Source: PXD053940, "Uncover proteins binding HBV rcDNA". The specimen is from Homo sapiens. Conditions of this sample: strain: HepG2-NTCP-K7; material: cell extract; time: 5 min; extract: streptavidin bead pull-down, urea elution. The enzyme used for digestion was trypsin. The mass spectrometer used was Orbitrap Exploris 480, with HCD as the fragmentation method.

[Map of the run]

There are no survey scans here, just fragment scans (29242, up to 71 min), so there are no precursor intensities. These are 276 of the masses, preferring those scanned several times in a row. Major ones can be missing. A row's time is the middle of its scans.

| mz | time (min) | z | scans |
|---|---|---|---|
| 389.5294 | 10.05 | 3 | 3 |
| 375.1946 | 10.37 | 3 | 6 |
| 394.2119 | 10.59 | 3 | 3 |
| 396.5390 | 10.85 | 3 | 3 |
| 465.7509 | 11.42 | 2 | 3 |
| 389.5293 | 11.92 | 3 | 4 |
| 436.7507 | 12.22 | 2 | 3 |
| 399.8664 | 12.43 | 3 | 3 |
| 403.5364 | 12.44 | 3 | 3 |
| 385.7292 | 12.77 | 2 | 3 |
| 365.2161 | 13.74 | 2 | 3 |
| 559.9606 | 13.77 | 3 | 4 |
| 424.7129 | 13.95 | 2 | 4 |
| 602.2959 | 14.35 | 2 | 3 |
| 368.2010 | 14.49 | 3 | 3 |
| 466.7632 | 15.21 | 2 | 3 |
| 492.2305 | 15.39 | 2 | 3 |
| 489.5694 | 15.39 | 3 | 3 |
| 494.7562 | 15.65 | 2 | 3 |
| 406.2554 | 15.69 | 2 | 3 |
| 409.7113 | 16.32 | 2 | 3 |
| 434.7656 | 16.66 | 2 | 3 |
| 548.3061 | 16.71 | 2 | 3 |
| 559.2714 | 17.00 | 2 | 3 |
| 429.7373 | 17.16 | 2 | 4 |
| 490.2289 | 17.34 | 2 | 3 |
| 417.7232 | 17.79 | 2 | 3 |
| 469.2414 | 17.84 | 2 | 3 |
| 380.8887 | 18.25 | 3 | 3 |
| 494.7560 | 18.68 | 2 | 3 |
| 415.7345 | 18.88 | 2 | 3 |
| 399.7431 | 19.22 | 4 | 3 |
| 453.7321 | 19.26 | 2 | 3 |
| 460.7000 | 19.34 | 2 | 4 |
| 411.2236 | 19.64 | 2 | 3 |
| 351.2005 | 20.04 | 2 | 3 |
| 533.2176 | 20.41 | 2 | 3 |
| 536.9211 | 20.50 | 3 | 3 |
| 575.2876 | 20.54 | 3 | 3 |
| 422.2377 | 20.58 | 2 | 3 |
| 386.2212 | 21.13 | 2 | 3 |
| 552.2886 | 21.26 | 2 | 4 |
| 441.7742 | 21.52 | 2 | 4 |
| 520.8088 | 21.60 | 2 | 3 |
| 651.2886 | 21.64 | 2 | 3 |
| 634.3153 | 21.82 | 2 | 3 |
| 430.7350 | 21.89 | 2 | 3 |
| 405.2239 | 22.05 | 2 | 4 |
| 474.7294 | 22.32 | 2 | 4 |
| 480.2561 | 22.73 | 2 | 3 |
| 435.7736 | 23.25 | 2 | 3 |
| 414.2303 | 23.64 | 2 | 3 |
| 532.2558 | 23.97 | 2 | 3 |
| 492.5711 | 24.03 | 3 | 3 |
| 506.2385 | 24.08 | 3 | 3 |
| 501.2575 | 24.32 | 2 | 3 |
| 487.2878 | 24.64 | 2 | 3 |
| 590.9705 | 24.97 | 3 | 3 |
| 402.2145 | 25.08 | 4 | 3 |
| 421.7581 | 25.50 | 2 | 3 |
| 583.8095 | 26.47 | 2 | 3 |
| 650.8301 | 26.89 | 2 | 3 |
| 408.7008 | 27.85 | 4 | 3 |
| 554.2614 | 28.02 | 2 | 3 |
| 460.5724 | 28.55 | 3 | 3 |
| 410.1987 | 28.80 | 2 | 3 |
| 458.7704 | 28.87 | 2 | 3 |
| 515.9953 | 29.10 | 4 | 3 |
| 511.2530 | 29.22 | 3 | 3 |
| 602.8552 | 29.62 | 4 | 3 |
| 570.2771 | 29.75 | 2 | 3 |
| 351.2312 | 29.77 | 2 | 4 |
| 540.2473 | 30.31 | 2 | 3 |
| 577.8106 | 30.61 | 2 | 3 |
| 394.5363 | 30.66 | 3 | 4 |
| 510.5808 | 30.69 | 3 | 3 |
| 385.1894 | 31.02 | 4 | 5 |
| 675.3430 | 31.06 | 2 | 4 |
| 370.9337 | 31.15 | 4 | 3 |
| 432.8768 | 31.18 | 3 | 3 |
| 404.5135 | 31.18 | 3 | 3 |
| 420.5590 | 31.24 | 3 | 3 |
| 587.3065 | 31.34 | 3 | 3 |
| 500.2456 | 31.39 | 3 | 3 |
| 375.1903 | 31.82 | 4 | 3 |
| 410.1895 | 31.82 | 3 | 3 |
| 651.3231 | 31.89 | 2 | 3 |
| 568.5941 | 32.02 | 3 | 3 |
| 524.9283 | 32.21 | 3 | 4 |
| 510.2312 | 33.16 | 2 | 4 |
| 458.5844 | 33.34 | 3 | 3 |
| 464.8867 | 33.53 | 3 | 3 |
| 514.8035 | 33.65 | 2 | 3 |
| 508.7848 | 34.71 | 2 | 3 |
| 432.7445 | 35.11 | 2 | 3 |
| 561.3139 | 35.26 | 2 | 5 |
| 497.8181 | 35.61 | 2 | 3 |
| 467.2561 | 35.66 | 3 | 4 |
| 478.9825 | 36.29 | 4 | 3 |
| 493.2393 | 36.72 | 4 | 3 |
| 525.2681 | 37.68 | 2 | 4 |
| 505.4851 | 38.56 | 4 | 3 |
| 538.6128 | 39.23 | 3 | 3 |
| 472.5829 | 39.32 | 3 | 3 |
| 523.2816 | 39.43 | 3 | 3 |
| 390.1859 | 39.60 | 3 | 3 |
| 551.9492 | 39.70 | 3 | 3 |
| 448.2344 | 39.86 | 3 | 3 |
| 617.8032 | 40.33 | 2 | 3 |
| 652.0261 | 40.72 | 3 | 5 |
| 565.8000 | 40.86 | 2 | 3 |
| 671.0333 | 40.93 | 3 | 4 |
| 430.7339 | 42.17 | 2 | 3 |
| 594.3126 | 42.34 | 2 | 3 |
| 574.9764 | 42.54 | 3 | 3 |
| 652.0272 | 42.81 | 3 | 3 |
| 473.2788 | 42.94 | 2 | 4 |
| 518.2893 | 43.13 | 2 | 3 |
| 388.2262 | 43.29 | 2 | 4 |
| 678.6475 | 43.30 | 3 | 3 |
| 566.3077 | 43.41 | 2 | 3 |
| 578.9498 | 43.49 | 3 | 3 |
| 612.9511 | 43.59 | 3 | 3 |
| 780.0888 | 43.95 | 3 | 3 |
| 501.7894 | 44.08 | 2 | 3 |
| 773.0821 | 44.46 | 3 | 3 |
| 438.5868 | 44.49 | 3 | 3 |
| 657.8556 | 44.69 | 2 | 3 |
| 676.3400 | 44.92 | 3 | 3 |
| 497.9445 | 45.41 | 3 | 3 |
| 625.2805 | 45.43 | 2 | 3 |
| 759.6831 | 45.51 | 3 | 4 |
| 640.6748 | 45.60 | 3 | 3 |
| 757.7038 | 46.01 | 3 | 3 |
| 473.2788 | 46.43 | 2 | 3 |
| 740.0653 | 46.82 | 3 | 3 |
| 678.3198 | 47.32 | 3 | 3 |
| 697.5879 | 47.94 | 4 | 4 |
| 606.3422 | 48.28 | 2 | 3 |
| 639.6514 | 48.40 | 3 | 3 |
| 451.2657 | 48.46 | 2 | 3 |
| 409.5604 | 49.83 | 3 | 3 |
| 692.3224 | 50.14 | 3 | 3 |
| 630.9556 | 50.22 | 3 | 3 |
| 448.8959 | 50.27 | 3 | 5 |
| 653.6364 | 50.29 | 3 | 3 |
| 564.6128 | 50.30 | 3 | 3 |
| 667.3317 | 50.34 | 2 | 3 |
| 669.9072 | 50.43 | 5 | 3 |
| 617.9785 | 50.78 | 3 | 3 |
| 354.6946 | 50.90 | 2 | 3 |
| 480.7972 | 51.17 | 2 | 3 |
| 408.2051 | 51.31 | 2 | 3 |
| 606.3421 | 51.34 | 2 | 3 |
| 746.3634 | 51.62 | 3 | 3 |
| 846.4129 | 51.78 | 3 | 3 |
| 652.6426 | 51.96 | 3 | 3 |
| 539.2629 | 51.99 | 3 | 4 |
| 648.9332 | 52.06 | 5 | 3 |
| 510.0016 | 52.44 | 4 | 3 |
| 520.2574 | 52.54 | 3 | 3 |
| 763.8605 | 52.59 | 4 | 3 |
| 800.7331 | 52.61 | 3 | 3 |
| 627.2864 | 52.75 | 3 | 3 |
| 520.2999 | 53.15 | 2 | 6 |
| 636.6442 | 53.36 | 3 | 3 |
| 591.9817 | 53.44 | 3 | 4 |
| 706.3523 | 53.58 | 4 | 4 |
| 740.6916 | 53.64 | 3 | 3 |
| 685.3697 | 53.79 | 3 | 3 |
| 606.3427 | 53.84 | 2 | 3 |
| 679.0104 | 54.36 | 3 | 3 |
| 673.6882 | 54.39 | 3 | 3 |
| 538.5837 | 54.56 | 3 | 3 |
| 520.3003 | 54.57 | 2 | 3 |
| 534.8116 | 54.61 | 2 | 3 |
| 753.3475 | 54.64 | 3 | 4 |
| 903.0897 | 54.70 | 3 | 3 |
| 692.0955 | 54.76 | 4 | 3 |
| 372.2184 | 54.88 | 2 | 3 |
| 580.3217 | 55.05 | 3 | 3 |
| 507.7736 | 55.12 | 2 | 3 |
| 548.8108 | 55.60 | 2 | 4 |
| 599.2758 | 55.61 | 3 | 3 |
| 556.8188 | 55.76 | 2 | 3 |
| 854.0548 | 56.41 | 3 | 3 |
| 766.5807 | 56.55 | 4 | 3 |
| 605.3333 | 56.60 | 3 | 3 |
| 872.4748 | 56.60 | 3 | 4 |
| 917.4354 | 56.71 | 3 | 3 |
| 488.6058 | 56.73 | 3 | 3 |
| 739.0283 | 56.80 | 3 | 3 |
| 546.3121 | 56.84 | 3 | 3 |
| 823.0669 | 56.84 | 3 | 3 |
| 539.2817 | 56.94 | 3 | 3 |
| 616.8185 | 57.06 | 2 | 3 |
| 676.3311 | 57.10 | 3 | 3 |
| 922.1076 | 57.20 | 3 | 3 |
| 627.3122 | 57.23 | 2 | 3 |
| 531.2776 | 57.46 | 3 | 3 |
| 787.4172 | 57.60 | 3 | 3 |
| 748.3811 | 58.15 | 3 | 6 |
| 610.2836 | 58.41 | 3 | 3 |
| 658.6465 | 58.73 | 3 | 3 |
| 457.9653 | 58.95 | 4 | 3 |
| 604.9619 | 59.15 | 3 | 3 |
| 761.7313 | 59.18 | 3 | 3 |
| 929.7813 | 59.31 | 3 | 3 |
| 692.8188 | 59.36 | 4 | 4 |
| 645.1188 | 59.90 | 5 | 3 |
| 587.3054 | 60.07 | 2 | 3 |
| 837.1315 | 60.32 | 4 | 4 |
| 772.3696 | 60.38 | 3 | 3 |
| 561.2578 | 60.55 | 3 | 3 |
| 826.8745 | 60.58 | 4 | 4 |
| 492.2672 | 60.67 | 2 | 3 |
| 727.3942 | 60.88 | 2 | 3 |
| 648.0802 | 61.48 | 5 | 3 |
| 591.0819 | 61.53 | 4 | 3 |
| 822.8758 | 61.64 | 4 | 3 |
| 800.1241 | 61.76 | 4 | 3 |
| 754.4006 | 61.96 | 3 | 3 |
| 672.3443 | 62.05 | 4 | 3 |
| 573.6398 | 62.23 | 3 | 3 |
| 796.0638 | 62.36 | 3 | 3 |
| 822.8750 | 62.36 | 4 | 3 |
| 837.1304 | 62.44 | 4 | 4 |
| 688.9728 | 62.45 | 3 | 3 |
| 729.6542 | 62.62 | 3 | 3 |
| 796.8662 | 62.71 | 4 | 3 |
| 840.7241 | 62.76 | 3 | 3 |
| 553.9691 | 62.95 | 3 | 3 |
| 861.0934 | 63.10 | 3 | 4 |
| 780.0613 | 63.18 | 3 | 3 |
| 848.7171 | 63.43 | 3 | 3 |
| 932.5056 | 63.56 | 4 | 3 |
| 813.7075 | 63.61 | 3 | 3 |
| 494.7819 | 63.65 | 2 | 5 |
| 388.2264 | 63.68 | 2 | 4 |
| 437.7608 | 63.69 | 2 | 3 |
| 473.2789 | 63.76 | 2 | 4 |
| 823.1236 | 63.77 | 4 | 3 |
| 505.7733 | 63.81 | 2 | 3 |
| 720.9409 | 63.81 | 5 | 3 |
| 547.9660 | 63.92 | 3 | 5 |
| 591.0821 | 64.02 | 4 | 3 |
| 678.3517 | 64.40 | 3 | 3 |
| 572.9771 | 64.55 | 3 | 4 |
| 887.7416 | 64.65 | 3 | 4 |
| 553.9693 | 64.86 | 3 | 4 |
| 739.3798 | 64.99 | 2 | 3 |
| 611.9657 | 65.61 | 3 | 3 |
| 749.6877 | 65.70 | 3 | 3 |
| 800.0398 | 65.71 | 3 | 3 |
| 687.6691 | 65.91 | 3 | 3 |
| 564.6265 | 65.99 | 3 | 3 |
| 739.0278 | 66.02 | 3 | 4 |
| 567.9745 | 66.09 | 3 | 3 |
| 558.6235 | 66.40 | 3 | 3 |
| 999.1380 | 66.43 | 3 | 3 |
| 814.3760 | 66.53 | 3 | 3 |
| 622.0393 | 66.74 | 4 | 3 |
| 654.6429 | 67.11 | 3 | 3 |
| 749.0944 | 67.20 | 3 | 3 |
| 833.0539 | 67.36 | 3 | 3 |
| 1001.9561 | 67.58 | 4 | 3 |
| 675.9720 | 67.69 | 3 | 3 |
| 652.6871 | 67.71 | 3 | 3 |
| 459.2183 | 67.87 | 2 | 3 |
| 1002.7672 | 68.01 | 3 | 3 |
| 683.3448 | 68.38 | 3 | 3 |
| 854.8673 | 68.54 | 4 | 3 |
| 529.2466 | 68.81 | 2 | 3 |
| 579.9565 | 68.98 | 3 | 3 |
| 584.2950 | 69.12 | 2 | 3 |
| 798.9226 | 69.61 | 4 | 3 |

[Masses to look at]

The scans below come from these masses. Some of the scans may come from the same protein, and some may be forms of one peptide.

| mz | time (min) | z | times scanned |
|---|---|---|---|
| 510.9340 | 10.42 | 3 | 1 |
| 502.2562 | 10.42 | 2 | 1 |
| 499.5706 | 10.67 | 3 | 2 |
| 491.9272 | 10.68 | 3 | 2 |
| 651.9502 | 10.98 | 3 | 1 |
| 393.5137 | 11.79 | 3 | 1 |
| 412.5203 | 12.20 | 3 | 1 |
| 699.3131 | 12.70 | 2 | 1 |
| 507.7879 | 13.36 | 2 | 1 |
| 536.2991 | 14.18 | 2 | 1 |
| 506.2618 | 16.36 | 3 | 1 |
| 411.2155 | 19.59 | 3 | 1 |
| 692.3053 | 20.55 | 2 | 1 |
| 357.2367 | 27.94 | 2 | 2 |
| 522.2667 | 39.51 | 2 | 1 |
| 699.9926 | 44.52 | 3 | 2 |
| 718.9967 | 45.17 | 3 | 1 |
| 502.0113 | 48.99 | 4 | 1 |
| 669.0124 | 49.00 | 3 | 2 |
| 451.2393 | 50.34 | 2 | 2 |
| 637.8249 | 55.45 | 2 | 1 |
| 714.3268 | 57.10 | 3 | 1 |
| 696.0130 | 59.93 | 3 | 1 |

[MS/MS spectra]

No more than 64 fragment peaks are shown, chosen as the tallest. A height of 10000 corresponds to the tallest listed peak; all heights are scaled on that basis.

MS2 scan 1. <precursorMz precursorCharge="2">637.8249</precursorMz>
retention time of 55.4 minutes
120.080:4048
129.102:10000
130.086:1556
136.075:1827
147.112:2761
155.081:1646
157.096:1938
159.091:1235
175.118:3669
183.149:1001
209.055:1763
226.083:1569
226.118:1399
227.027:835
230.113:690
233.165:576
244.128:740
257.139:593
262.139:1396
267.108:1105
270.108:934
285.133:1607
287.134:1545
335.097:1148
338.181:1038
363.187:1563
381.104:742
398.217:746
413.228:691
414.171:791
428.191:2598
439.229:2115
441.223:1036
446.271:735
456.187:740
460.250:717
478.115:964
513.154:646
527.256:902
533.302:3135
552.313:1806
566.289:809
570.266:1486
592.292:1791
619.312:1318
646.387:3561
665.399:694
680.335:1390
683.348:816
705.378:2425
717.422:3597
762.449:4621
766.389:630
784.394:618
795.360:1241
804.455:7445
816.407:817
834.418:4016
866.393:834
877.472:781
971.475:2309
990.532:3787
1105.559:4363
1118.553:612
Leading candidate: [+43.0058]-IFHELTQTDK
Confidence: good, 90%
Protein: C-1-tetrahydrofolate synthase, cytoplasmic (MTHFD1, P11586)
Assignments: a1 at 129.10, immonium F at 120.08, y7 at 834.42, y1 at 147.11, y6 at 705.38, y8 at 971.48, b1 at 157.10, y5 at 592.29, y3 at 363.19, y1-NH3 at 130.09, b4 at 570.27, y2 at 262.14, b3 at 441.22, FHEL internal at 527.26, y7-H2O at 816.41, b5 at 683.35, y2-H2O at 244.13, a3 at 413.23, b6-H2O at 766.39, b6 at 784.39, y9 at 1118.55

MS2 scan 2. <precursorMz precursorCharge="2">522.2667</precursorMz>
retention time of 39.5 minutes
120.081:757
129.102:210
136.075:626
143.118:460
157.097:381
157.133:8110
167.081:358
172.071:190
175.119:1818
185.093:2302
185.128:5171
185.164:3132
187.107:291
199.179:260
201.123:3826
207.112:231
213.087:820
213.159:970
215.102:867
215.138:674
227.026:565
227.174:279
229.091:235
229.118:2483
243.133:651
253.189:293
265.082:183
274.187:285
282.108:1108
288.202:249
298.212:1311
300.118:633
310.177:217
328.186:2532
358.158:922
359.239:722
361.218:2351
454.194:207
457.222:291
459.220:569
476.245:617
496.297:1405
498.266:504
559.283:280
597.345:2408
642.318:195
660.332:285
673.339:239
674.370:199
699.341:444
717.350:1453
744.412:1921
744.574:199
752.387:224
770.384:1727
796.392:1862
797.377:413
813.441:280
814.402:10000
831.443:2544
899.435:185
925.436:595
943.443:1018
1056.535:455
Leading candidate: DPSFTHALR
Confidence: firm, 99%
Protein: KH domain-containing, RNA-binding, signal transduction-associated protein 3 (KHDRBS3, O75525)
Assignments: y7 at 831.44, y5 at 597.35, a2 at 185.09, y6 at 744.41, y1 at 175.12, y4 at 496.30, b3-H2O at 282.11, b2 at 213.09, immonium F at 120.08, y3 at 359.24, b3 at 300.12, y7-H2O at 813.44, y2 at 288.20

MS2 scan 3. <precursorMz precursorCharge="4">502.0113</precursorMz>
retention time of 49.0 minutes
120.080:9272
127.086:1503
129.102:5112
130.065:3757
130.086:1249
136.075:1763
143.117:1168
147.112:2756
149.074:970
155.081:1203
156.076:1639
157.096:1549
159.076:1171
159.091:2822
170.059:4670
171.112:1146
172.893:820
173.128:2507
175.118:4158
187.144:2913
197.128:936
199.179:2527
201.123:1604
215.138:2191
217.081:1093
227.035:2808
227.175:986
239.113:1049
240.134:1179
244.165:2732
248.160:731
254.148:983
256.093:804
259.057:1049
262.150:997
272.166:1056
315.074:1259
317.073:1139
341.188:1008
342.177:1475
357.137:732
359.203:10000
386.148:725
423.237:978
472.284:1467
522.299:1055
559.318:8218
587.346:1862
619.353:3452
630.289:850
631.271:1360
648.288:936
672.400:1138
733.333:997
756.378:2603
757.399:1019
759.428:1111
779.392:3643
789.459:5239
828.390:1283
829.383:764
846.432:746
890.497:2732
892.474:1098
Leading candidate: QKEFDPTITDASLSLPSR
Confidence: good, 90%
Protein: Caldesmon (CALD1, Q05682)
Assignments: y3 at 359.20, b2-H2O^2 at 120.08, y5 at 559.32, y1 at 175.12, y3-NH3 at 342.18, y4 at 472.28, b5-NH3 at 631.27, b7-H2O at 828.39, b2-NH3 at 240.13, y6 at 672.40, y7 at 759.43, y3-H2O at 341.19, y2 at 262.15, b5 at 648.29, b5-H2O at 630.29, b7-NH3 at 829.38

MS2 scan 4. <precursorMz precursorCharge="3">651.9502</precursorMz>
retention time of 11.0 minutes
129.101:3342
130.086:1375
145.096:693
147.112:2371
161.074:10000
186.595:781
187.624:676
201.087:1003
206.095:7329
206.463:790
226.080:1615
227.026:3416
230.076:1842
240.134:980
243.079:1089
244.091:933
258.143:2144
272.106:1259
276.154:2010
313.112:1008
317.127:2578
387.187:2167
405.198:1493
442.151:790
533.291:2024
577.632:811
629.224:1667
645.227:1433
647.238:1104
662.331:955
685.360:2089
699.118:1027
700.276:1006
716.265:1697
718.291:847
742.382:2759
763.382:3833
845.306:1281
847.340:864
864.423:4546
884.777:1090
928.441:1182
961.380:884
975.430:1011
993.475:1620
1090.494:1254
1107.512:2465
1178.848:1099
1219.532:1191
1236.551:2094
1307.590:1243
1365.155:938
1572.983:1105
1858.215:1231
Leading candidate: [+57.0215]-MQNDTAENETTEKEEK
Confidence: fair, 70%
Protein: Caldesmon (CALD1, Q05682), if the peptide is right
Assignments: a1 at 161.07, y7 at 864.42, y6 at 763.38, y1-H2O at 129.10, b2 at 317.13, y9 at 1107.51, y1 at 147.11, y3-H2O at 387.19, y2-H2O at 258.14, y10 at 1236.55, y4 at 533.29, y2 at 276.15, ND internal at 230.08, b5-H2O at 629.22, y8 at 993.48, EN-H2O internal at 226.08, y3 at 405.20, y1-NH3 at 130.09, y9-NH3 at 1090.49, y11 at 1307.59, y10-NH3 at 1219.53, b5 at 647.24, b6-H2O at 700.28, AE internal at 201.09, y5 at 662.33, EN internal at 244.09, b8 at 961.38, b6 at 718.29

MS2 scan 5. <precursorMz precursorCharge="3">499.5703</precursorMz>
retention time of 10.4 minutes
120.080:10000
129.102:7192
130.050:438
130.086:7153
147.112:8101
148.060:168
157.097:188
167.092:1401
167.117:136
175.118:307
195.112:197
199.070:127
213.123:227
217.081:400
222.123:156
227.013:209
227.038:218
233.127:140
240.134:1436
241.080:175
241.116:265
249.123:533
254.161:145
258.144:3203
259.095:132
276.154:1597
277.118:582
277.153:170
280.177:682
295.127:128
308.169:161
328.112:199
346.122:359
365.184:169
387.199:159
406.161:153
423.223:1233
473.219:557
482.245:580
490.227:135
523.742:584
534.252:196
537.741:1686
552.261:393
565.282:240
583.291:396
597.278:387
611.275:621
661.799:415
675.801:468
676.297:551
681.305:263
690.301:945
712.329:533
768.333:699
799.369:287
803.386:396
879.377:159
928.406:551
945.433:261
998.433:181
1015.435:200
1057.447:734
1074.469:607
Leading candidate: RRGETESEEFEK
Confidence: firm, 99%
Protein: Caldesmon (CALD1, Q05682)
Assignments: immonium F at 120.08, y1 at 147.11, y1-H2O at 129.10, y1-NH3 at 130.09, y2-H2O at 258.14, b9^2 at 537.74, y2 at 276.15, y3 at 423.22, b9-NH3 at 1057.45, y6 at 768.33, b10^2 at 611.28, b9 at 1074.47, EF internal at 277.12, b4-NH3 at 482.25, b8^2 at 473.22, b11^2+i at 676.30, b8-NH3 at 928.41, EF-CO internal at 249.12, b6-NH3 at 712.33, b11^2 at 675.80, y11-H2O^2 at 661.80, ES internal at 217.08, b5-NH3 at 583.29, y4 at 552.26, ESE internal at 346.12, b7-NH3 at 799.37, y5 at 681.31, b8 at 945.43, ESE-H2O internal at 328.11, y4-H2O at 534.25, y8 at 998.43, b6^2 at 365.18, y7-H2O at 879.38, EEF internal at 406.16, ES-H2O internal at 199.07

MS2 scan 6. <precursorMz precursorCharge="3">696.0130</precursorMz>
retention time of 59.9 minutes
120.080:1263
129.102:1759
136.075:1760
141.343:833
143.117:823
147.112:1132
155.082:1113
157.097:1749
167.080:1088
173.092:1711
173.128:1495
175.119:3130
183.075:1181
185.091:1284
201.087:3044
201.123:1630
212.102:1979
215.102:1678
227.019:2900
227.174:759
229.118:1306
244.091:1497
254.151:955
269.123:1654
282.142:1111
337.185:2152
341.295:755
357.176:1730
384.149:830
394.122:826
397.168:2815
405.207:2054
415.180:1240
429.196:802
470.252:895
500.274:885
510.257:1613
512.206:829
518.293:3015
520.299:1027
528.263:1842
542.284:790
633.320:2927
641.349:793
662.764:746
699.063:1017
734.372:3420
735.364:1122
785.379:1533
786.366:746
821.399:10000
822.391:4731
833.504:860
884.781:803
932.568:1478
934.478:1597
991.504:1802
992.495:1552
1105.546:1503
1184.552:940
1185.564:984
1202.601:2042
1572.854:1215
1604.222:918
Leading candidate: EAVDLLQDPNGLSTDITER
Confidence: firm, 99%
Protein: Leucine-rich repeat and calponin homology domain-containing protein 1 (LRCH1, Q9Y2L9)
Assignments: y7 at 821.40, y6 at 734.37, y1 at 175.12, b2 at 201.09, y4 at 518.29, y5 at 633.32, b4-H2O at 397.17, y3 at 405.21, y11 at 1202.60, PN internal at 212.10, b5 at 528.26, y9 at 991.50, LQD internal at 357.18, a2 at 173.09, VD internal at 215.10, PNG internal at 269.12, LS internal at 201.12, b5-H2O at 510.26, y8 at 934.48, y10 at 1105.55, QD internal at 244.09, LS-CO internal at 173.13, DL internal at 229.12, b4 at 415.18, b2-H2O at 183.08, b3-H2O at 282.14, y11-NH3 at 1185.56, a5 at 500.27, DPNG internal at 384.15, b6 at 641.35, LL internal at 227.17

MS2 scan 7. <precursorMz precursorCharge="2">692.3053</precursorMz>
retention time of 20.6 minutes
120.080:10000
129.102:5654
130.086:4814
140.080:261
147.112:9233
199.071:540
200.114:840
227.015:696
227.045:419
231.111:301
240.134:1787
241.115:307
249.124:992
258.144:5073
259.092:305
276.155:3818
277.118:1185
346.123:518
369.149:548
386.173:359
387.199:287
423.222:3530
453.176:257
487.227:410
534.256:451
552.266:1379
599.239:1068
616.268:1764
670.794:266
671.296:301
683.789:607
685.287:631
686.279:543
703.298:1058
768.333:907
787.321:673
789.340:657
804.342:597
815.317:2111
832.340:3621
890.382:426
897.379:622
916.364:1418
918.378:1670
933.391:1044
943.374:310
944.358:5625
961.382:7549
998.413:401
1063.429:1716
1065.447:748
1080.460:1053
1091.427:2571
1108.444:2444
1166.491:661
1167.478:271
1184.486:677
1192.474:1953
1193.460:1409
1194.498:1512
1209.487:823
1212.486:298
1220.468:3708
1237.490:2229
Against scan 5, this peptide measures about 113.09 Da lighter. Recurring here: that scan's y1, y2, y3, y4, y6 and y8. Shifted by that mass: scan 5's b8 to 832.34 (b7 here), b9 to 961.38 (b8 here).
Leading candidate: [+43.0058]-RGETESEEFEK
Confidence: good, 90%
Protein: Caldesmon (CALD1, Q05682)
Assignments: immonium F at 120.08, y1 at 147.11, b8 at 961.38, y1-H2O at 129.10, b8-NH3 at 944.36, y2-H2O at 258.14, y1-NH3 at 130.09, y2 at 276.16, b10-NH3 at 1220.47, b7 at 832.34, y3 at 423.22, b9-NH3 at 1091.43, b9 at 1108.44, b10 at 1237.49, b7-NH3 at 815.32, b5 at 616.27, y4 at 552.27, EF internal at 277.12, b5-NH3 at 599.24, b6 at 703.30, a9 at 1080.46, a8 at 933.39, EF-CO internal at 249.12, y6 at 768.33, b1 at 200.11, y10 at 1184.49, y10-H2O at 1166.49, b6-H2O at 685.29, y7 at 897.38, prec-NH3^2 at 683.79, a7 at 804.34, b3-NH3 at 369.15, b6-NH3 at 686.28, ESE internal at 346.12, y4-H2O at 534.26, b4 at 487.23, y8 at 998.41, b3 at 386.17, b8-H2O at 943.37, EE internal at 259.09, y10-NH3 at 1167.48

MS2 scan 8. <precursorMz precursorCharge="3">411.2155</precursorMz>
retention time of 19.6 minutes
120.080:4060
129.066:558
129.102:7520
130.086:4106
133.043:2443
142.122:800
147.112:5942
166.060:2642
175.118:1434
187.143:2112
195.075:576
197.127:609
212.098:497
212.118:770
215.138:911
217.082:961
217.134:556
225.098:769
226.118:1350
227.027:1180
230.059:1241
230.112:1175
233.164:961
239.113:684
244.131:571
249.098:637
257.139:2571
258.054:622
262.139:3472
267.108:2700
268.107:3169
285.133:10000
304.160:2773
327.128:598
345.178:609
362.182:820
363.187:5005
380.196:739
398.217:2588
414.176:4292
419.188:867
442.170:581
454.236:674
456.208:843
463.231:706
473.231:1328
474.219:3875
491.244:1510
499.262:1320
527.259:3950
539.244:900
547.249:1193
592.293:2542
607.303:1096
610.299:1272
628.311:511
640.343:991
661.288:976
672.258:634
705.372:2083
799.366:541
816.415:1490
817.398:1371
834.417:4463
Compared with scan 1, this peptide measures about 43.01 Da lighter. Recurring here: scan 1's y1, y2, y3, y5, y6 and y7. Shifted by that mass: that scan's b3 to 398.22, b4 to 527.26, b5 to 640.34.
Leading candidate: IFHELTQTDK
Confidence: firm, 99%
Protein: C-1-tetrahydrofolate synthase, cytoplasmic (MTHFD1, P11586)
Assignments: FH internal at 285.13, y1-H2O at 129.10, y1 at 147.11, y3 at 363.19, y7 at 834.42, FHE internal at 414.18, y1-NH3 at 130.09, immonium F at 120.08, b4 at 527.26, y4-NH3 at 474.22, y2 at 262.14, HE internal at 267.11, b3 at 398.22, FH-CO internal at 257.14, y5 at 592.29, LT-CO internal at 187.14, y6 at 705.37, y4 at 491.24, y7-NH3 at 817.40, y4-H2O at 473.23, a4 at 499.26, TQ internal at 230.11, b5 at 640.34, TD internal at 217.08, a2 at 233.16, LT internal at 215.14, HE-CO internal at 239.11, HE-H2O internal at 249.10, LT-H2O internal at 197.13, y3-H2O at 345.18, y2-H2O at 244.13

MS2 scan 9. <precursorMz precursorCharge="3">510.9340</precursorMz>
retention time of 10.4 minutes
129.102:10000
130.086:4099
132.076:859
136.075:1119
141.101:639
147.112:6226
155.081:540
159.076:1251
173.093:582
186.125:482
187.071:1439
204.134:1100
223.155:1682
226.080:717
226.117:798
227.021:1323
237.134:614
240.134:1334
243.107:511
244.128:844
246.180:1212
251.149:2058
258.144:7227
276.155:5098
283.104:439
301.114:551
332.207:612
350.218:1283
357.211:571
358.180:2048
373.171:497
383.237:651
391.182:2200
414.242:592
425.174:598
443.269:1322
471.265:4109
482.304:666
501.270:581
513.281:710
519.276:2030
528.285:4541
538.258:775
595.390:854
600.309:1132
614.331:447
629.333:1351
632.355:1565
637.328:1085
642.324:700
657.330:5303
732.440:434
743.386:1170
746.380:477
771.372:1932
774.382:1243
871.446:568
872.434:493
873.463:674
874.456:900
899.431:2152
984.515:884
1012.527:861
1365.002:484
Leading candidate: [+57.0215]-RGSIGENQIKDEK
Confidence: fair, 70%
Protein: a variant or close relative of Caldesmon (CALD1, Q05682), if the peptide is right
Assignments: y1-H2O at 129.10, y2-H2O at 258.14, y1 at 147.11, b6 at 657.33, y2 at 276.16, b5 at 528.29, b4 at 471.27, y1-NH3 at 130.09, y3 at 391.18, b8 at 899.43, b3 at 358.18, y4 at 519.28, b7 at 771.37, y5 at 632.36, GE internal at 187.07, a6 at 629.33, a4 at 443.27, GE-CO internal at 159.08, y6-NH3 at 743.39, y7 at 874.46, KD internal at 244.13, y4-H2O at 501.27, IKD internal at 357.21, GEN internal at 301.11, NQ internal at 243.11, y3-H2O at 373.17, GEN-H2O internal at 283.10

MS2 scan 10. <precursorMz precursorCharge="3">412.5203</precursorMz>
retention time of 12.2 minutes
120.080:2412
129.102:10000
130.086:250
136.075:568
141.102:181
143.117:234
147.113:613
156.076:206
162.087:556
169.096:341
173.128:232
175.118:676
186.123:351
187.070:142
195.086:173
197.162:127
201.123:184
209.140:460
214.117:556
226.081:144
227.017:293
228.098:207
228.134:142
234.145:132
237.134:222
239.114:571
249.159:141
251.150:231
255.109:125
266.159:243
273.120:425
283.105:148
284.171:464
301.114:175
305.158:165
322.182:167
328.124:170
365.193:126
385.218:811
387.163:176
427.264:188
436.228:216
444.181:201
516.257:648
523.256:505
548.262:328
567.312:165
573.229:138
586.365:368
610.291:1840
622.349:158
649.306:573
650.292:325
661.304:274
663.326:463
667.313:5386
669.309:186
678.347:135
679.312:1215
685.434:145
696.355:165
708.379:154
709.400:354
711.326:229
Leading candidate: [+57.0215]-SQNGEFMTHK
Confidence: fair, 75%
Protein: Caldesmon (CALD1, Q05682), if the peptide is right
Assignments: y1-H2O at 129.10, immonium F at 120.08, y3 at 385.22, y4 at 516.26, y1 at 147.11, y2 at 284.17, y5 at 663.33, b2 at 273.12, y1-NH3 at 130.09, y2-H2O at 266.16, b4 at 444.18, b3 at 387.16, b5 at 573.23, b2-H2O at 255.11

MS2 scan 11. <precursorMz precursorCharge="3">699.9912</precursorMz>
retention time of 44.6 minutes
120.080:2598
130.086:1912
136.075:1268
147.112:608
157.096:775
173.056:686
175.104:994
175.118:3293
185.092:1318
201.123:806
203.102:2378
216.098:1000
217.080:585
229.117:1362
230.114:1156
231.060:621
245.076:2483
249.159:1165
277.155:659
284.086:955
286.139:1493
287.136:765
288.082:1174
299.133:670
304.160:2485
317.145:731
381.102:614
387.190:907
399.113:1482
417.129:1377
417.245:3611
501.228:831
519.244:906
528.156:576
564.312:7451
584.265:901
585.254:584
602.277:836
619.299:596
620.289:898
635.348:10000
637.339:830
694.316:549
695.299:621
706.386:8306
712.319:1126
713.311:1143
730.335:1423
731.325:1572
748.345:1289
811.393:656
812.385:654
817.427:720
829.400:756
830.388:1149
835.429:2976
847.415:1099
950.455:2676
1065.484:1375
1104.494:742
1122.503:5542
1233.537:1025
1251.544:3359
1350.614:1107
Leading candidate: TTTTNTQVEGDDEAAFLER
Confidence: firm, 99%
Protein: Caldesmon (CALD1, Q05682)
Assignments: y5 at 635.35, y6 at 706.39, y4 at 564.31, y10 at 1122.50, y3 at 417.25, y11 at 1251.54, y1 at 175.12, y7 at 835.43, y8 at 950.46, immonium F at 120.08, y2 at 304.16, DE internal at 245.08, b2 at 203.10, b7-NH3 at 731.33, b3-H2O at 286.14, b7-H2O at 730.34, y9 at 1065.48, VE internal at 229.12, b2-H2O at 185.09, b7 at 748.35, GDD internal at 288.08, TQ internal at 230.11, b8-NH3 at 830.39, y12 at 1350.61, b8 at 847.42, y11-H2O at 1233.54, TN internal at 216.10, b4-H2O at 387.19, b5 at 519.24, b6 at 620.29, b6-H2O at 602.28, b5-H2O at 501.23, VE-CO internal at 201.12, y2-NH3 at 287.14, b8-H2O at 829.40, y10-H2O at 1104.49, TTN internal at 317.15, GD internal at 173.06, TTN-H2O internal at 299.13, DD internal at 231.06, DE-CO internal at 217.08, prec-NH3^3 at 694.32

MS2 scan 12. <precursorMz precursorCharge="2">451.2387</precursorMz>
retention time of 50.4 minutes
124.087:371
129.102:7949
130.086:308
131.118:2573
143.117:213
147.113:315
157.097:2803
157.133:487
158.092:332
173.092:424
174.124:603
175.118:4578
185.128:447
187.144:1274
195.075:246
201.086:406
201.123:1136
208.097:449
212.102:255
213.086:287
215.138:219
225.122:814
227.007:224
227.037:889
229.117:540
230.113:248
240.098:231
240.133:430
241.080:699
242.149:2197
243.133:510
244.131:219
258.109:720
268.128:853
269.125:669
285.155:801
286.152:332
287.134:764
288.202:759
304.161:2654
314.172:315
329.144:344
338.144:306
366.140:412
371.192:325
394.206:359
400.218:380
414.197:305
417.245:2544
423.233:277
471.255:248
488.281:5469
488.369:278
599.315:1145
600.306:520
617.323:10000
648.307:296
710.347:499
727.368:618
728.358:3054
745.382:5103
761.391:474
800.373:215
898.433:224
Leading candidate: [+43.0058]-LQEALER
Confidence: good, 90%
Protein: Caldesmon (CALD1, Q05682) (or a close relative)
Assignments: y5 at 617.32, a1 at 129.10, y4 at 488.28, y6 at 745.38, y1 at 175.12, y6-NH3 at 728.36, b1 at 157.10, y2 at 304.16, y3 at 417.25, y5-H2O at 599.32, b2-NH3 at 268.13, LE-H2O internal at 225.12, b2 at 285.16, y2-NH3 at 287.13, QE internal at 258.11, LE internal at 243.13, AL-CO internal at 157.13, AL internal at 185.13, EA-CO internal at 173.09, EA internal at 201.09, y3-NH3 at 400.22, QEA internal at 329.14, y1-NH3 at 158.09, y2-H2O at 286.15, EAL internal at 314.17, b3 at 414.20, y4-NH3 at 471.26, QE-CO internal at 230.11, QE-H2O internal at 240.10, LE-CO internal at 215.14

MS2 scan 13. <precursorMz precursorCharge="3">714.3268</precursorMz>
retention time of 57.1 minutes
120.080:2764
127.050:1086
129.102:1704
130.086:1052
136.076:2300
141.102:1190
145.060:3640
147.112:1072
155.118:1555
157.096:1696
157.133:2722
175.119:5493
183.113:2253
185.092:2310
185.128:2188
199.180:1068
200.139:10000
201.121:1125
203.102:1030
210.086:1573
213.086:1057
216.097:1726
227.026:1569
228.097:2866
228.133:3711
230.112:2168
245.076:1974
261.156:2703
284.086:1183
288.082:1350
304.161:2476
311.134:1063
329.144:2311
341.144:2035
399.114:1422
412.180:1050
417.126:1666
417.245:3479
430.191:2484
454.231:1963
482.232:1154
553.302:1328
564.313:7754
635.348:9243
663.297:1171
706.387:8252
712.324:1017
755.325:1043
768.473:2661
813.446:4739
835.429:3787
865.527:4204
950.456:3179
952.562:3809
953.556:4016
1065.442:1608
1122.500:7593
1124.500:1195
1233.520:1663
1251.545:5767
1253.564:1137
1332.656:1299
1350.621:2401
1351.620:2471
Compared with scan 11, the neutral mass is about 43.01 Da heavier. The peaks in common include scan 11's y4, y5, y6, y7, y8, y10, y11 and y12. Moved by the same mass: scan 11's b6 to 663.30.
Leading candidate: [+43.0058]-TTTTNTQVEGDDEAAFLER
Confidence: good, 85%
Protein: Caldesmon (CALD1, Q05682)
Assignments: QV-CO internal at 200.14, y5 at 635.35, y6 at 706.39, y4 at 564.31, y10 at 1122.50, y11 at 1251.55, y1 at 175.12, y7 at 835.43, QV internal at 228.13, b1 at 145.06, y3 at 417.25, y8 at 950.46, b2-H2O at 228.10, immonium F at 120.08, b4-H2O at 430.19, y2 at 304.16, y12+i at 1351.62, y12 at 1350.62, b3-H2O at 329.14, TT-H2O internal at 185.09, TQ internal at 230.11, DE internal at 245.08, TN internal at 216.10, EGDD internal at 417.13, GDD internal at 288.08, b6 at 663.30, TT internal at 203.10

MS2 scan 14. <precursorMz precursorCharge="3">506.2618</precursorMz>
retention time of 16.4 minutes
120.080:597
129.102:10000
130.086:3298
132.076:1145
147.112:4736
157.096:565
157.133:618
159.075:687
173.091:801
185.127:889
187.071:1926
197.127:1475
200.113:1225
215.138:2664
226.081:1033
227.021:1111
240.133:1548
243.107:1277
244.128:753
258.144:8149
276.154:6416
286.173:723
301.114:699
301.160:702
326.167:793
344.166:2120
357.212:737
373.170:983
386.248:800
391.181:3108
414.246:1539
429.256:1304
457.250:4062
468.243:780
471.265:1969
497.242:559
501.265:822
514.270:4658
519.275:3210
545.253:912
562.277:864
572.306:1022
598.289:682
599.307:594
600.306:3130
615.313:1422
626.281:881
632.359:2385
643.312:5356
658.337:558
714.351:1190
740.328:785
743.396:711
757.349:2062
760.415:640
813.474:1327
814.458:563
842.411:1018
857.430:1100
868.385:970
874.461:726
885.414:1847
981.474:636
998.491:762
Leading candidate: [+43.0058]-RGSIGENQIKDEK
Confidence: fair, 80%
Protein: a variant or close relative of Caldesmon (CALD1, Q05682), if the peptide is right
Assignments: y1-H2O at 129.10, y2-H2O at 258.14, y2 at 276.15, b6 at 643.31, y1 at 147.11, b5 at 514.27, b4 at 457.25, y1-NH3 at 130.09, y4 at 519.28, y3 at 391.18, y5 at 632.36, b3 at 344.17, b7 at 757.35, GE internal at 187.07, b8 at 885.41, a6 at 615.31, a4 at 429.26, NQ internal at 243.11, b1 at 200.11, y7-NH3 at 857.43, y3-H2O at 373.17, b8-NH3 at 868.39, b6-NH3 at 626.28, y4-H2O at 501.27, b7-NH3 at 740.33, b9 at 998.49, KD internal at 244.13, IKD internal at 357.21, y7 at 874.46, y6-NH3 at 743.40, GEN internal at 301.11, GE-CO internal at 159.08, y6 at 760.42, b9-NH3 at 981.47, b5-NH3 at 497.24

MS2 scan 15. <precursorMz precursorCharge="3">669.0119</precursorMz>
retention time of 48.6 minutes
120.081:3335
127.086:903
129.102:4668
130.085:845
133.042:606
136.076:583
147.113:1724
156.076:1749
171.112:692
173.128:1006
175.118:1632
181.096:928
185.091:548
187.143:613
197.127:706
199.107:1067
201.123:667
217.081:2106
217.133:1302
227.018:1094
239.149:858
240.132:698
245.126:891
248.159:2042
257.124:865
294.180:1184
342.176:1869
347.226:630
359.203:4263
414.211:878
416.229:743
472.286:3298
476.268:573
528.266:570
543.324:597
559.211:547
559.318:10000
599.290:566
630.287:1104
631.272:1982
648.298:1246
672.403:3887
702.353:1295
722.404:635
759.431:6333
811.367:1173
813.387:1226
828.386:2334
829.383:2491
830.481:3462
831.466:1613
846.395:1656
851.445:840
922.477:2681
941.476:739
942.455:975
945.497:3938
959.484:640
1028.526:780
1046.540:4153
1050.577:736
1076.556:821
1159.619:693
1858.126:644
Same neutral mass as scan 3, at another charge and at about the same time. Shared peaks include scan 3's b5, y1, y3, y4, y5, y6 and y7.
Leading candidate: QKEFDPTITDASLSLPSR
Confidence: firm, 99%
Protein: Caldesmon (CALD1, Q05682)
Assignments: y5 at 559.32, y7 at 759.43, y3 at 359.20, y10 at 1046.54, y9 at 945.50, y6 at 672.40, y8 at 830.48, b2-H2O^2 at 120.08, y4 at 472.29, b7-H2O+i at 829.38, b7-H2O at 828.39, TD internal at 217.08, b5-NH3 at 631.27, y3-NH3 at 342.18, b7 at 846.40, y1 at 175.12, b5 at 648.30, b5-H2O at 630.29, PT internal at 199.11, SL-CO internal at 173.13, b8-NH3 at 942.46, PT-H2O internal at 181.10, y2-NH3 at 245.13, b2-H2O at 239.15, y10-H2O at 1028.53, b8-H2O at 941.48, b2-NH3 at 240.13, y11 at 1159.62, PT-CO internal at 171.11, SL internal at 201.12, b8 at 959.48, PTITD internal at 528.27, b3-NH3^2 at 185.09

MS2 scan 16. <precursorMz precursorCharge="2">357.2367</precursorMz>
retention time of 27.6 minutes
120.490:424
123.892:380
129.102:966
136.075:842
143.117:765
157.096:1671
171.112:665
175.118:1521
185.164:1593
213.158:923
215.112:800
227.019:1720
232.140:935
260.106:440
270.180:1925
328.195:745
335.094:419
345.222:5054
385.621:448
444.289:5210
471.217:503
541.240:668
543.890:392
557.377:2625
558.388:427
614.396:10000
Leading candidate: VGLVIGR
Confidence: tentative, 50%
Runners-up: VGIVIGR (tentative, 50%)
Protein: Far upstream element-binding protein 3 (FUBP3, Q96I24) (or a close relative)
Assignments, assuming the first: y6 at 614.40, y4 at 444.29, y3 at 345.22, y5 at 557.38, b3 at 270.18, b2 at 157.10, LV-CO internal at 185.16, y1 at 175.12, a2 at 129.10, y2 at 232.14, LV internal at 213.16, y2-NH3 at 215.11, GL-CO internal at 143.12, y3-NH3 at 328.20, GL internal at 171.11

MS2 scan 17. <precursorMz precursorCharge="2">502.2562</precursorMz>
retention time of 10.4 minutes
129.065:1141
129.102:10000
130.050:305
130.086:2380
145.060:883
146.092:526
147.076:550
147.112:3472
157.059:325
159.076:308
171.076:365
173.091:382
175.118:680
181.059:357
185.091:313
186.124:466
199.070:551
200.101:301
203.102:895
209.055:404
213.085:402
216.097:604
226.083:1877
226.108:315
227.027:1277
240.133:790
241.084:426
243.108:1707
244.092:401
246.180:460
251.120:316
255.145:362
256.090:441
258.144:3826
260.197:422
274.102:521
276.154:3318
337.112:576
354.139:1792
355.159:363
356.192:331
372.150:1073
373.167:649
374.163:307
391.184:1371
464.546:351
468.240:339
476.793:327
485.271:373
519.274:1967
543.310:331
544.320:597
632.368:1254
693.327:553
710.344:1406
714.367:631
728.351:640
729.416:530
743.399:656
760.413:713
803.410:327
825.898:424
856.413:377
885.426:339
Leading candidate: ENQIKDEK
Confidence: firm, 99%
Protein: a variant or close relative of Caldesmon (CALD1, Q05682)
Assignments: y1-H2O at 129.10, y2-H2O at 258.14, y1 at 147.11, y2 at 276.15, y1-NH3 at 130.09, y4 at 519.27, b2-H2O at 226.08, b3-H2O at 354.14, NQ internal at 243.11, b6-H2O at 710.34, y3 at 391.18, y5 at 632.37, b3 at 372.15, y6 at 760.41, y6-NH3 at 743.40, y3-H2O at 373.17, b6 at 728.35, a2 at 216.10, b2 at 244.09, QIKD internal at 485.27, NQI internal at 356.19

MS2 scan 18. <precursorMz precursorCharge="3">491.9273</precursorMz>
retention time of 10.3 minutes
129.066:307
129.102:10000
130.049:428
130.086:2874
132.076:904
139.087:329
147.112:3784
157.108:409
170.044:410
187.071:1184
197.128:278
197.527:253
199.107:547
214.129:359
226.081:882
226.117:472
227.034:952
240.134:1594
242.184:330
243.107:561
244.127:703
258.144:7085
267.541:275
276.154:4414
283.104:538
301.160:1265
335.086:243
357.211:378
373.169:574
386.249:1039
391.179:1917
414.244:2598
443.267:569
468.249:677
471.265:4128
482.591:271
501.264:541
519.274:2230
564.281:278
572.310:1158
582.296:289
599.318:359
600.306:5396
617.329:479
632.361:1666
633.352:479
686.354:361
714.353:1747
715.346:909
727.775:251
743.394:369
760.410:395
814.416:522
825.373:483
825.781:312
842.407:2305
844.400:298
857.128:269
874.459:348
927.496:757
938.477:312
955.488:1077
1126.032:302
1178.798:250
Compared with scan 17, this peptide measures about 470.26 Da heavier. Recurring here: that scan's y1, y2, y3, y4, y5 and y6. Shifted by that mass: scan 17's b2 to 714.35 (b7 here), b3 to 842.41 (b8 here).
Leading candidate: RGSIGENQIKDEK
Confidence: firm, 99%
Protein: a variant or close relative of Caldesmon (CALD1, Q05682)
Assignments: y1-H2O at 129.10, y2-H2O at 258.14, b6 at 600.31, y2 at 276.15, b5 at 471.27, y1 at 147.11, y1-NH3 at 130.09, b4 at 414.24, b8 at 842.41, y4 at 519.27, y3 at 391.18, b7 at 714.35, y5 at 632.36, b3 at 301.16, GE internal at 187.07, a6 at 572.31, b9 at 955.49, a4 at 386.25, a9 at 927.50, KD internal at 244.13, y3-H2O at 373.17, a5 at 443.27, NQ internal at 243.11, y4-H2O at 501.26, a8 at 814.42, b8-NH3 at 825.37, y6 at 760.41, IKD internal at 357.21, y6-NH3 at 743.39, a7 at 686.35, b2 at 214.13, y7 at 874.46, IK internal at 242.18, b6-H2O at 582.30

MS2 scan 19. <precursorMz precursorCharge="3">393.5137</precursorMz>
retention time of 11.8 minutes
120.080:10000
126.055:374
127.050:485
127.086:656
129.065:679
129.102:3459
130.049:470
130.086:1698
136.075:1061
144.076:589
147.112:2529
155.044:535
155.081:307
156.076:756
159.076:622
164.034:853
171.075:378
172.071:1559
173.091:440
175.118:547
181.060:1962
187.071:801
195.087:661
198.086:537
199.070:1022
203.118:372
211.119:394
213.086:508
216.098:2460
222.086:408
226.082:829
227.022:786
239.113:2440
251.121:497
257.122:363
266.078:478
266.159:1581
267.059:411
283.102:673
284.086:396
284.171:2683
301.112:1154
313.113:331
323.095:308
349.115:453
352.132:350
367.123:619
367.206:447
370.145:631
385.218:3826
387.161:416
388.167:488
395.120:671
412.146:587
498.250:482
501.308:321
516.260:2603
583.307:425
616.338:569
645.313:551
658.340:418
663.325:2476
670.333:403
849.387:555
Leading candidate: SQNGEFMTHK
Confidence: firm, 99%
Protein: Caldesmon (CALD1, Q05682)
Assignments: immonium F at 120.08, y3 at 385.22, y1-H2O at 129.10, y2 at 284.17, y4 at 516.26, y1 at 147.11, y5 at 663.33, b2 at 216.10, TH internal at 239.11, y1-NH3 at 130.09, y2-H2O at 266.16, NG internal at 172.07, NGE internal at 301.11, b2-NH3 at 199.07, GE internal at 187.07, NGE-H2O internal at 283.10, GE-CO internal at 159.08, NG-CO internal at 144.08, y7 at 849.39, y5-H2O at 645.31, b2-H2O at 198.09, y4-H2O at 498.25, y3-H2O at 367.21, b4 at 387.16, TH-CO internal at 211.12, b3-NH3 at 313.11

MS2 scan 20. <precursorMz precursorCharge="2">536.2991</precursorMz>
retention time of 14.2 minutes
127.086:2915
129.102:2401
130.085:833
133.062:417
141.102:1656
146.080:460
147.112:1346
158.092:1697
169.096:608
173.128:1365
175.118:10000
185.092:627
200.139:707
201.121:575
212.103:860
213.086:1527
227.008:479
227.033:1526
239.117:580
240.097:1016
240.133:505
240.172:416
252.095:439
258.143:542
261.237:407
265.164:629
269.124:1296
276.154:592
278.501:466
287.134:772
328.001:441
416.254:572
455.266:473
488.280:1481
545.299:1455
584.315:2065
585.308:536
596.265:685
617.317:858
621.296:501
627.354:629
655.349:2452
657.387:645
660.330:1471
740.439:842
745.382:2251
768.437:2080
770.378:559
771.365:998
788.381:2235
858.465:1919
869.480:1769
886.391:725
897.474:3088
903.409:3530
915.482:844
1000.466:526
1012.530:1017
Compared with scan 12, the neutral mass is about 170.12 Da heavier. Shared peaks include scan 12's y1, y4, y5 and y6. Shifted by that mass: scan 12's b2 to 455.27 (b3 here), b3 to 584.32 (b4 here).
Leading candidate: [+57.0215]-RLQEALER
Confidence: fair, 65%
Protein: Caldesmon (CALD1, Q05682), if the peptide is right
Assignments: y1 at 175.12, b7 at 897.47, b5 at 655.35, y6 at 745.38, b6 at 768.44, b4 at 584.32, y7 at 858.47, a7 at 869.48, y1-NH3 at 158.09, y4 at 488.28, y5 at 617.32, a6 at 740.44, y2-NH3 at 287.13, a5 at 627.35, b3 at 455.27

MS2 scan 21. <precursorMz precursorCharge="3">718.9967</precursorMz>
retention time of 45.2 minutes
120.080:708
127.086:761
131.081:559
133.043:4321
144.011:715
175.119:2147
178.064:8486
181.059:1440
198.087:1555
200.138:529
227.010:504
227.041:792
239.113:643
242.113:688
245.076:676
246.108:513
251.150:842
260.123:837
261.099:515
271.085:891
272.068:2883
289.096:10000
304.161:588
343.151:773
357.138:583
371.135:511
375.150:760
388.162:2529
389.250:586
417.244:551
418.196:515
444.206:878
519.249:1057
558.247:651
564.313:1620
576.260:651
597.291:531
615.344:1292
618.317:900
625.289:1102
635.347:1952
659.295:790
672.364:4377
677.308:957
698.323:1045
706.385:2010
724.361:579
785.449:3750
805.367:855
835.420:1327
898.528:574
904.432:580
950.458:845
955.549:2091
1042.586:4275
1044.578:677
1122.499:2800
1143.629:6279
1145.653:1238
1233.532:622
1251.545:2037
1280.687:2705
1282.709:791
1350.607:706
Compared with scan 11, the neutral mass is about 57.02 Da heavier. Recurring here: scan 11's y4, y5, y6, y7, y8, y10, y11 and y12. Shifted by that mass: scan 11's b2 to 260.12, b5 to 576.26, b6 to 677.31, b7 to 805.37, b8 to 904.43.
Leading candidate: [+57.0215]-TTTTNTQVEGDDEAAFLER
Confidence: fair, 65%
Protein: Caldesmon (CALD1, Q05682), if the peptide is right
Assignments: y10 at 1122.50, y1 at 175.12, y11 at 1251.55, y6 at 706.39, y5 at 635.35, y4 at 564.31, y7 at 835.42, b6 at 677.31, y5-NH3 at 618.32, b4-H2O at 444.21, b7 at 805.37, y8 at 950.46, b2 at 260.12, b6-H2O at 659.30, immonium F at 120.08, y12 at 1350.61, b2-H2O at 242.11, b5 at 576.26, b5-H2O at 558.25, y11-H2O at 1233.53, y2 at 304.16, b8 at 904.43, a1 at 131.08, y3 at 417.24

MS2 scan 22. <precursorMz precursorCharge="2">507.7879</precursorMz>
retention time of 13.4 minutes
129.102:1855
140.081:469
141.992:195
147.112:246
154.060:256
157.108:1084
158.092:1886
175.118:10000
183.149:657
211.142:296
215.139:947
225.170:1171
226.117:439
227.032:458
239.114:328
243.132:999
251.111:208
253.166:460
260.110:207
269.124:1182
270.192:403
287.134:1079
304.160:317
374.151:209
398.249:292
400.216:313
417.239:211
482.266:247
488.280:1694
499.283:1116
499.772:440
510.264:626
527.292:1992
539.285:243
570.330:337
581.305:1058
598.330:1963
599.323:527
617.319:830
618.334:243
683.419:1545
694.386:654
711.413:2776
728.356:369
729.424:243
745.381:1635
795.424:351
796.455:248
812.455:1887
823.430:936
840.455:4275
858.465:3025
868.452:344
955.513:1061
Relative to scan 12, the neutral mass is about 113.10 Da heavier. The peaks in common include that scan's y1, y2, y4, y5 and y6. Shifted by that mass: scan 12's b1 to 270.19 (b2 here), b2 to 398.25 (b3 here), b3 to 527.29 (b4 here).
Leading candidate: RLQEALER
Confidence: firm, 99%
Protein: Caldesmon (CALD1, Q05682)
Assignments: y1 at 175.12, b7 at 840.46, y7 at 858.47, b6 at 711.41, b4 at 527.29, b5 at 598.33, a7 at 812.46, y1-NH3 at 158.09, y4 at 488.28, y6 at 745.38, a6 at 683.42, y1-H2O at 157.11, y2-NH3 at 287.13, b5-NH3 at 581.31, LE internal at 243.13, LE-CO internal at 215.14, b7-NH3 at 823.43, y5 at 617.32, b6-NH3 at 694.39, b4-NH3 at 510.26, b2-NH3 at 253.17, b2 at 270.19, y6-NH3 at 728.36, a5 at 570.33, y2 at 304.16, y3-NH3 at 400.22, b3 at 398.25

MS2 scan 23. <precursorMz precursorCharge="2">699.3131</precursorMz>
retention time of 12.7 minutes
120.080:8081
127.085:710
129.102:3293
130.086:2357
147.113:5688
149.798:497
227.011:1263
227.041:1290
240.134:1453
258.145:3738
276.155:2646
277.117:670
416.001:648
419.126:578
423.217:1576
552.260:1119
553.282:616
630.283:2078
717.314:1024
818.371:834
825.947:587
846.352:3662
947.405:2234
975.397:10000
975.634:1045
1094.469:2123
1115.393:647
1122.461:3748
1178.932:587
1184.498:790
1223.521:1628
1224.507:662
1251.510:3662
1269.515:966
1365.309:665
Compared with scan 7, this peptide measures about 14.02 Da heavier. Shared peaks include scan 7's y1, y2, y3, y4 and y10. Shifted by that mass: that scan's b5 to 630.28, b6 to 717.31, b7 to 846.35, b8 to 975.40, b9 to 1122.46.
Leading candidate: [+57.0215]-RGETESEEFEK
Confidence: tentative, 60%
Protein: Caldesmon (CALD1, Q05682), if the peptide is right
Assignments: b8 at 975.40, immonium F at 120.08, y1 at 147.11, b9 at 1122.46, y2-H2O at 258.15, b7 at 846.35, b10 at 1251.51, y1-H2O at 129.10, y2 at 276.16, y1-NH3 at 130.09, a8 at 947.41, a9 at 1094.47, b5 at 630.28, a10 at 1223.52, y3 at 423.22, y4 at 552.26, b6 at 717.31, y10 at 1184.50, EF internal at 277.12

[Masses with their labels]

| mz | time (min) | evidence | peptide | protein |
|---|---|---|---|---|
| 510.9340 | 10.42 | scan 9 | [+57.0215]-RGSIGENQIKDEK (uncertain) | a variant or close relative of CALD1, if the peptide is right |
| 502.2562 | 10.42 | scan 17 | ENQIKDEK | a variant or close relative of CALD1 |
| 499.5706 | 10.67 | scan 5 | RRGETESEEFEK | CALD1 |
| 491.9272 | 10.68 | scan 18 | RGSIGENQIKDEK | a variant or close relative of CALD1 |
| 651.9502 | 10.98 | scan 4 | [+57.0215]-MQNDTAENETTEKEEK (uncertain) | CALD1, if the peptide is right |
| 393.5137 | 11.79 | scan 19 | SQNGEFMTHK | CALD1 |
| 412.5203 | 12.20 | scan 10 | [+57.0215]-SQNGEFMTHK (uncertain) | CALD1, if the peptide is right |
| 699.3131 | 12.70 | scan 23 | [+57.0215]-RGETESEEFEK (uncertain) | CALD1, if the peptide is right |
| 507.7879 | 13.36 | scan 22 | RLQEALER | CALD1 |
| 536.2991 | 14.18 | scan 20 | [+57.0215]-RLQEALER (uncertain) | CALD1, if the peptide is right |
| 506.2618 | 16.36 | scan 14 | [+43.0058]-RGSIGENQIKDEK (uncertain) | a variant or close relative of CALD1, if the peptide is right |
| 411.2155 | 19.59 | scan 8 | IFHELTQTDK | MTHFD1 |
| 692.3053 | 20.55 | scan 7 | [+43.0058]-RGETESEEFEK | CALD1 |
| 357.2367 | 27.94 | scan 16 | VGLVIGR (I or L uncertain) | FUBP3 (or a close relative) |
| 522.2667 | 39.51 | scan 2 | DPSFTHALR | KHDRBS3 |
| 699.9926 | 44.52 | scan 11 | TTTTNTQVEGDDEAAFLER | CALD1 |
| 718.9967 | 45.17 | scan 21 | [+57.0215]-TTTTNTQVEGDDEAAFLER (uncertain) | CALD1, if the peptide is right |
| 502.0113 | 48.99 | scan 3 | QKEFDPTITDASLSLPSR | CALD1 |
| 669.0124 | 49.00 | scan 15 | QKEFDPTITDASLSLPSR | CALD1 |
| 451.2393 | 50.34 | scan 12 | [+43.0058]-LQEALER | CALD1 (or a close relative) |
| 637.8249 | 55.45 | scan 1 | [+43.0058]-IFHELTQTDK | MTHFD1 |
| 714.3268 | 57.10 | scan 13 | [+43.0058]-TTTTNTQVEGDDEAAFLER | CALD1 |
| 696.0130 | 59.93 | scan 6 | EAVDLLQDPNGLSTDITER | LRCH1 |

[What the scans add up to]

- Scans 3, 5, 7, 11, 12, 13, 15, 17, 18, 19 and 22: 9 peptides of Caldesmon (CALD1, Q05682) or of its close relatives. Scans 4, 9, 10, 14, 20, 21 and 23 may belong here too.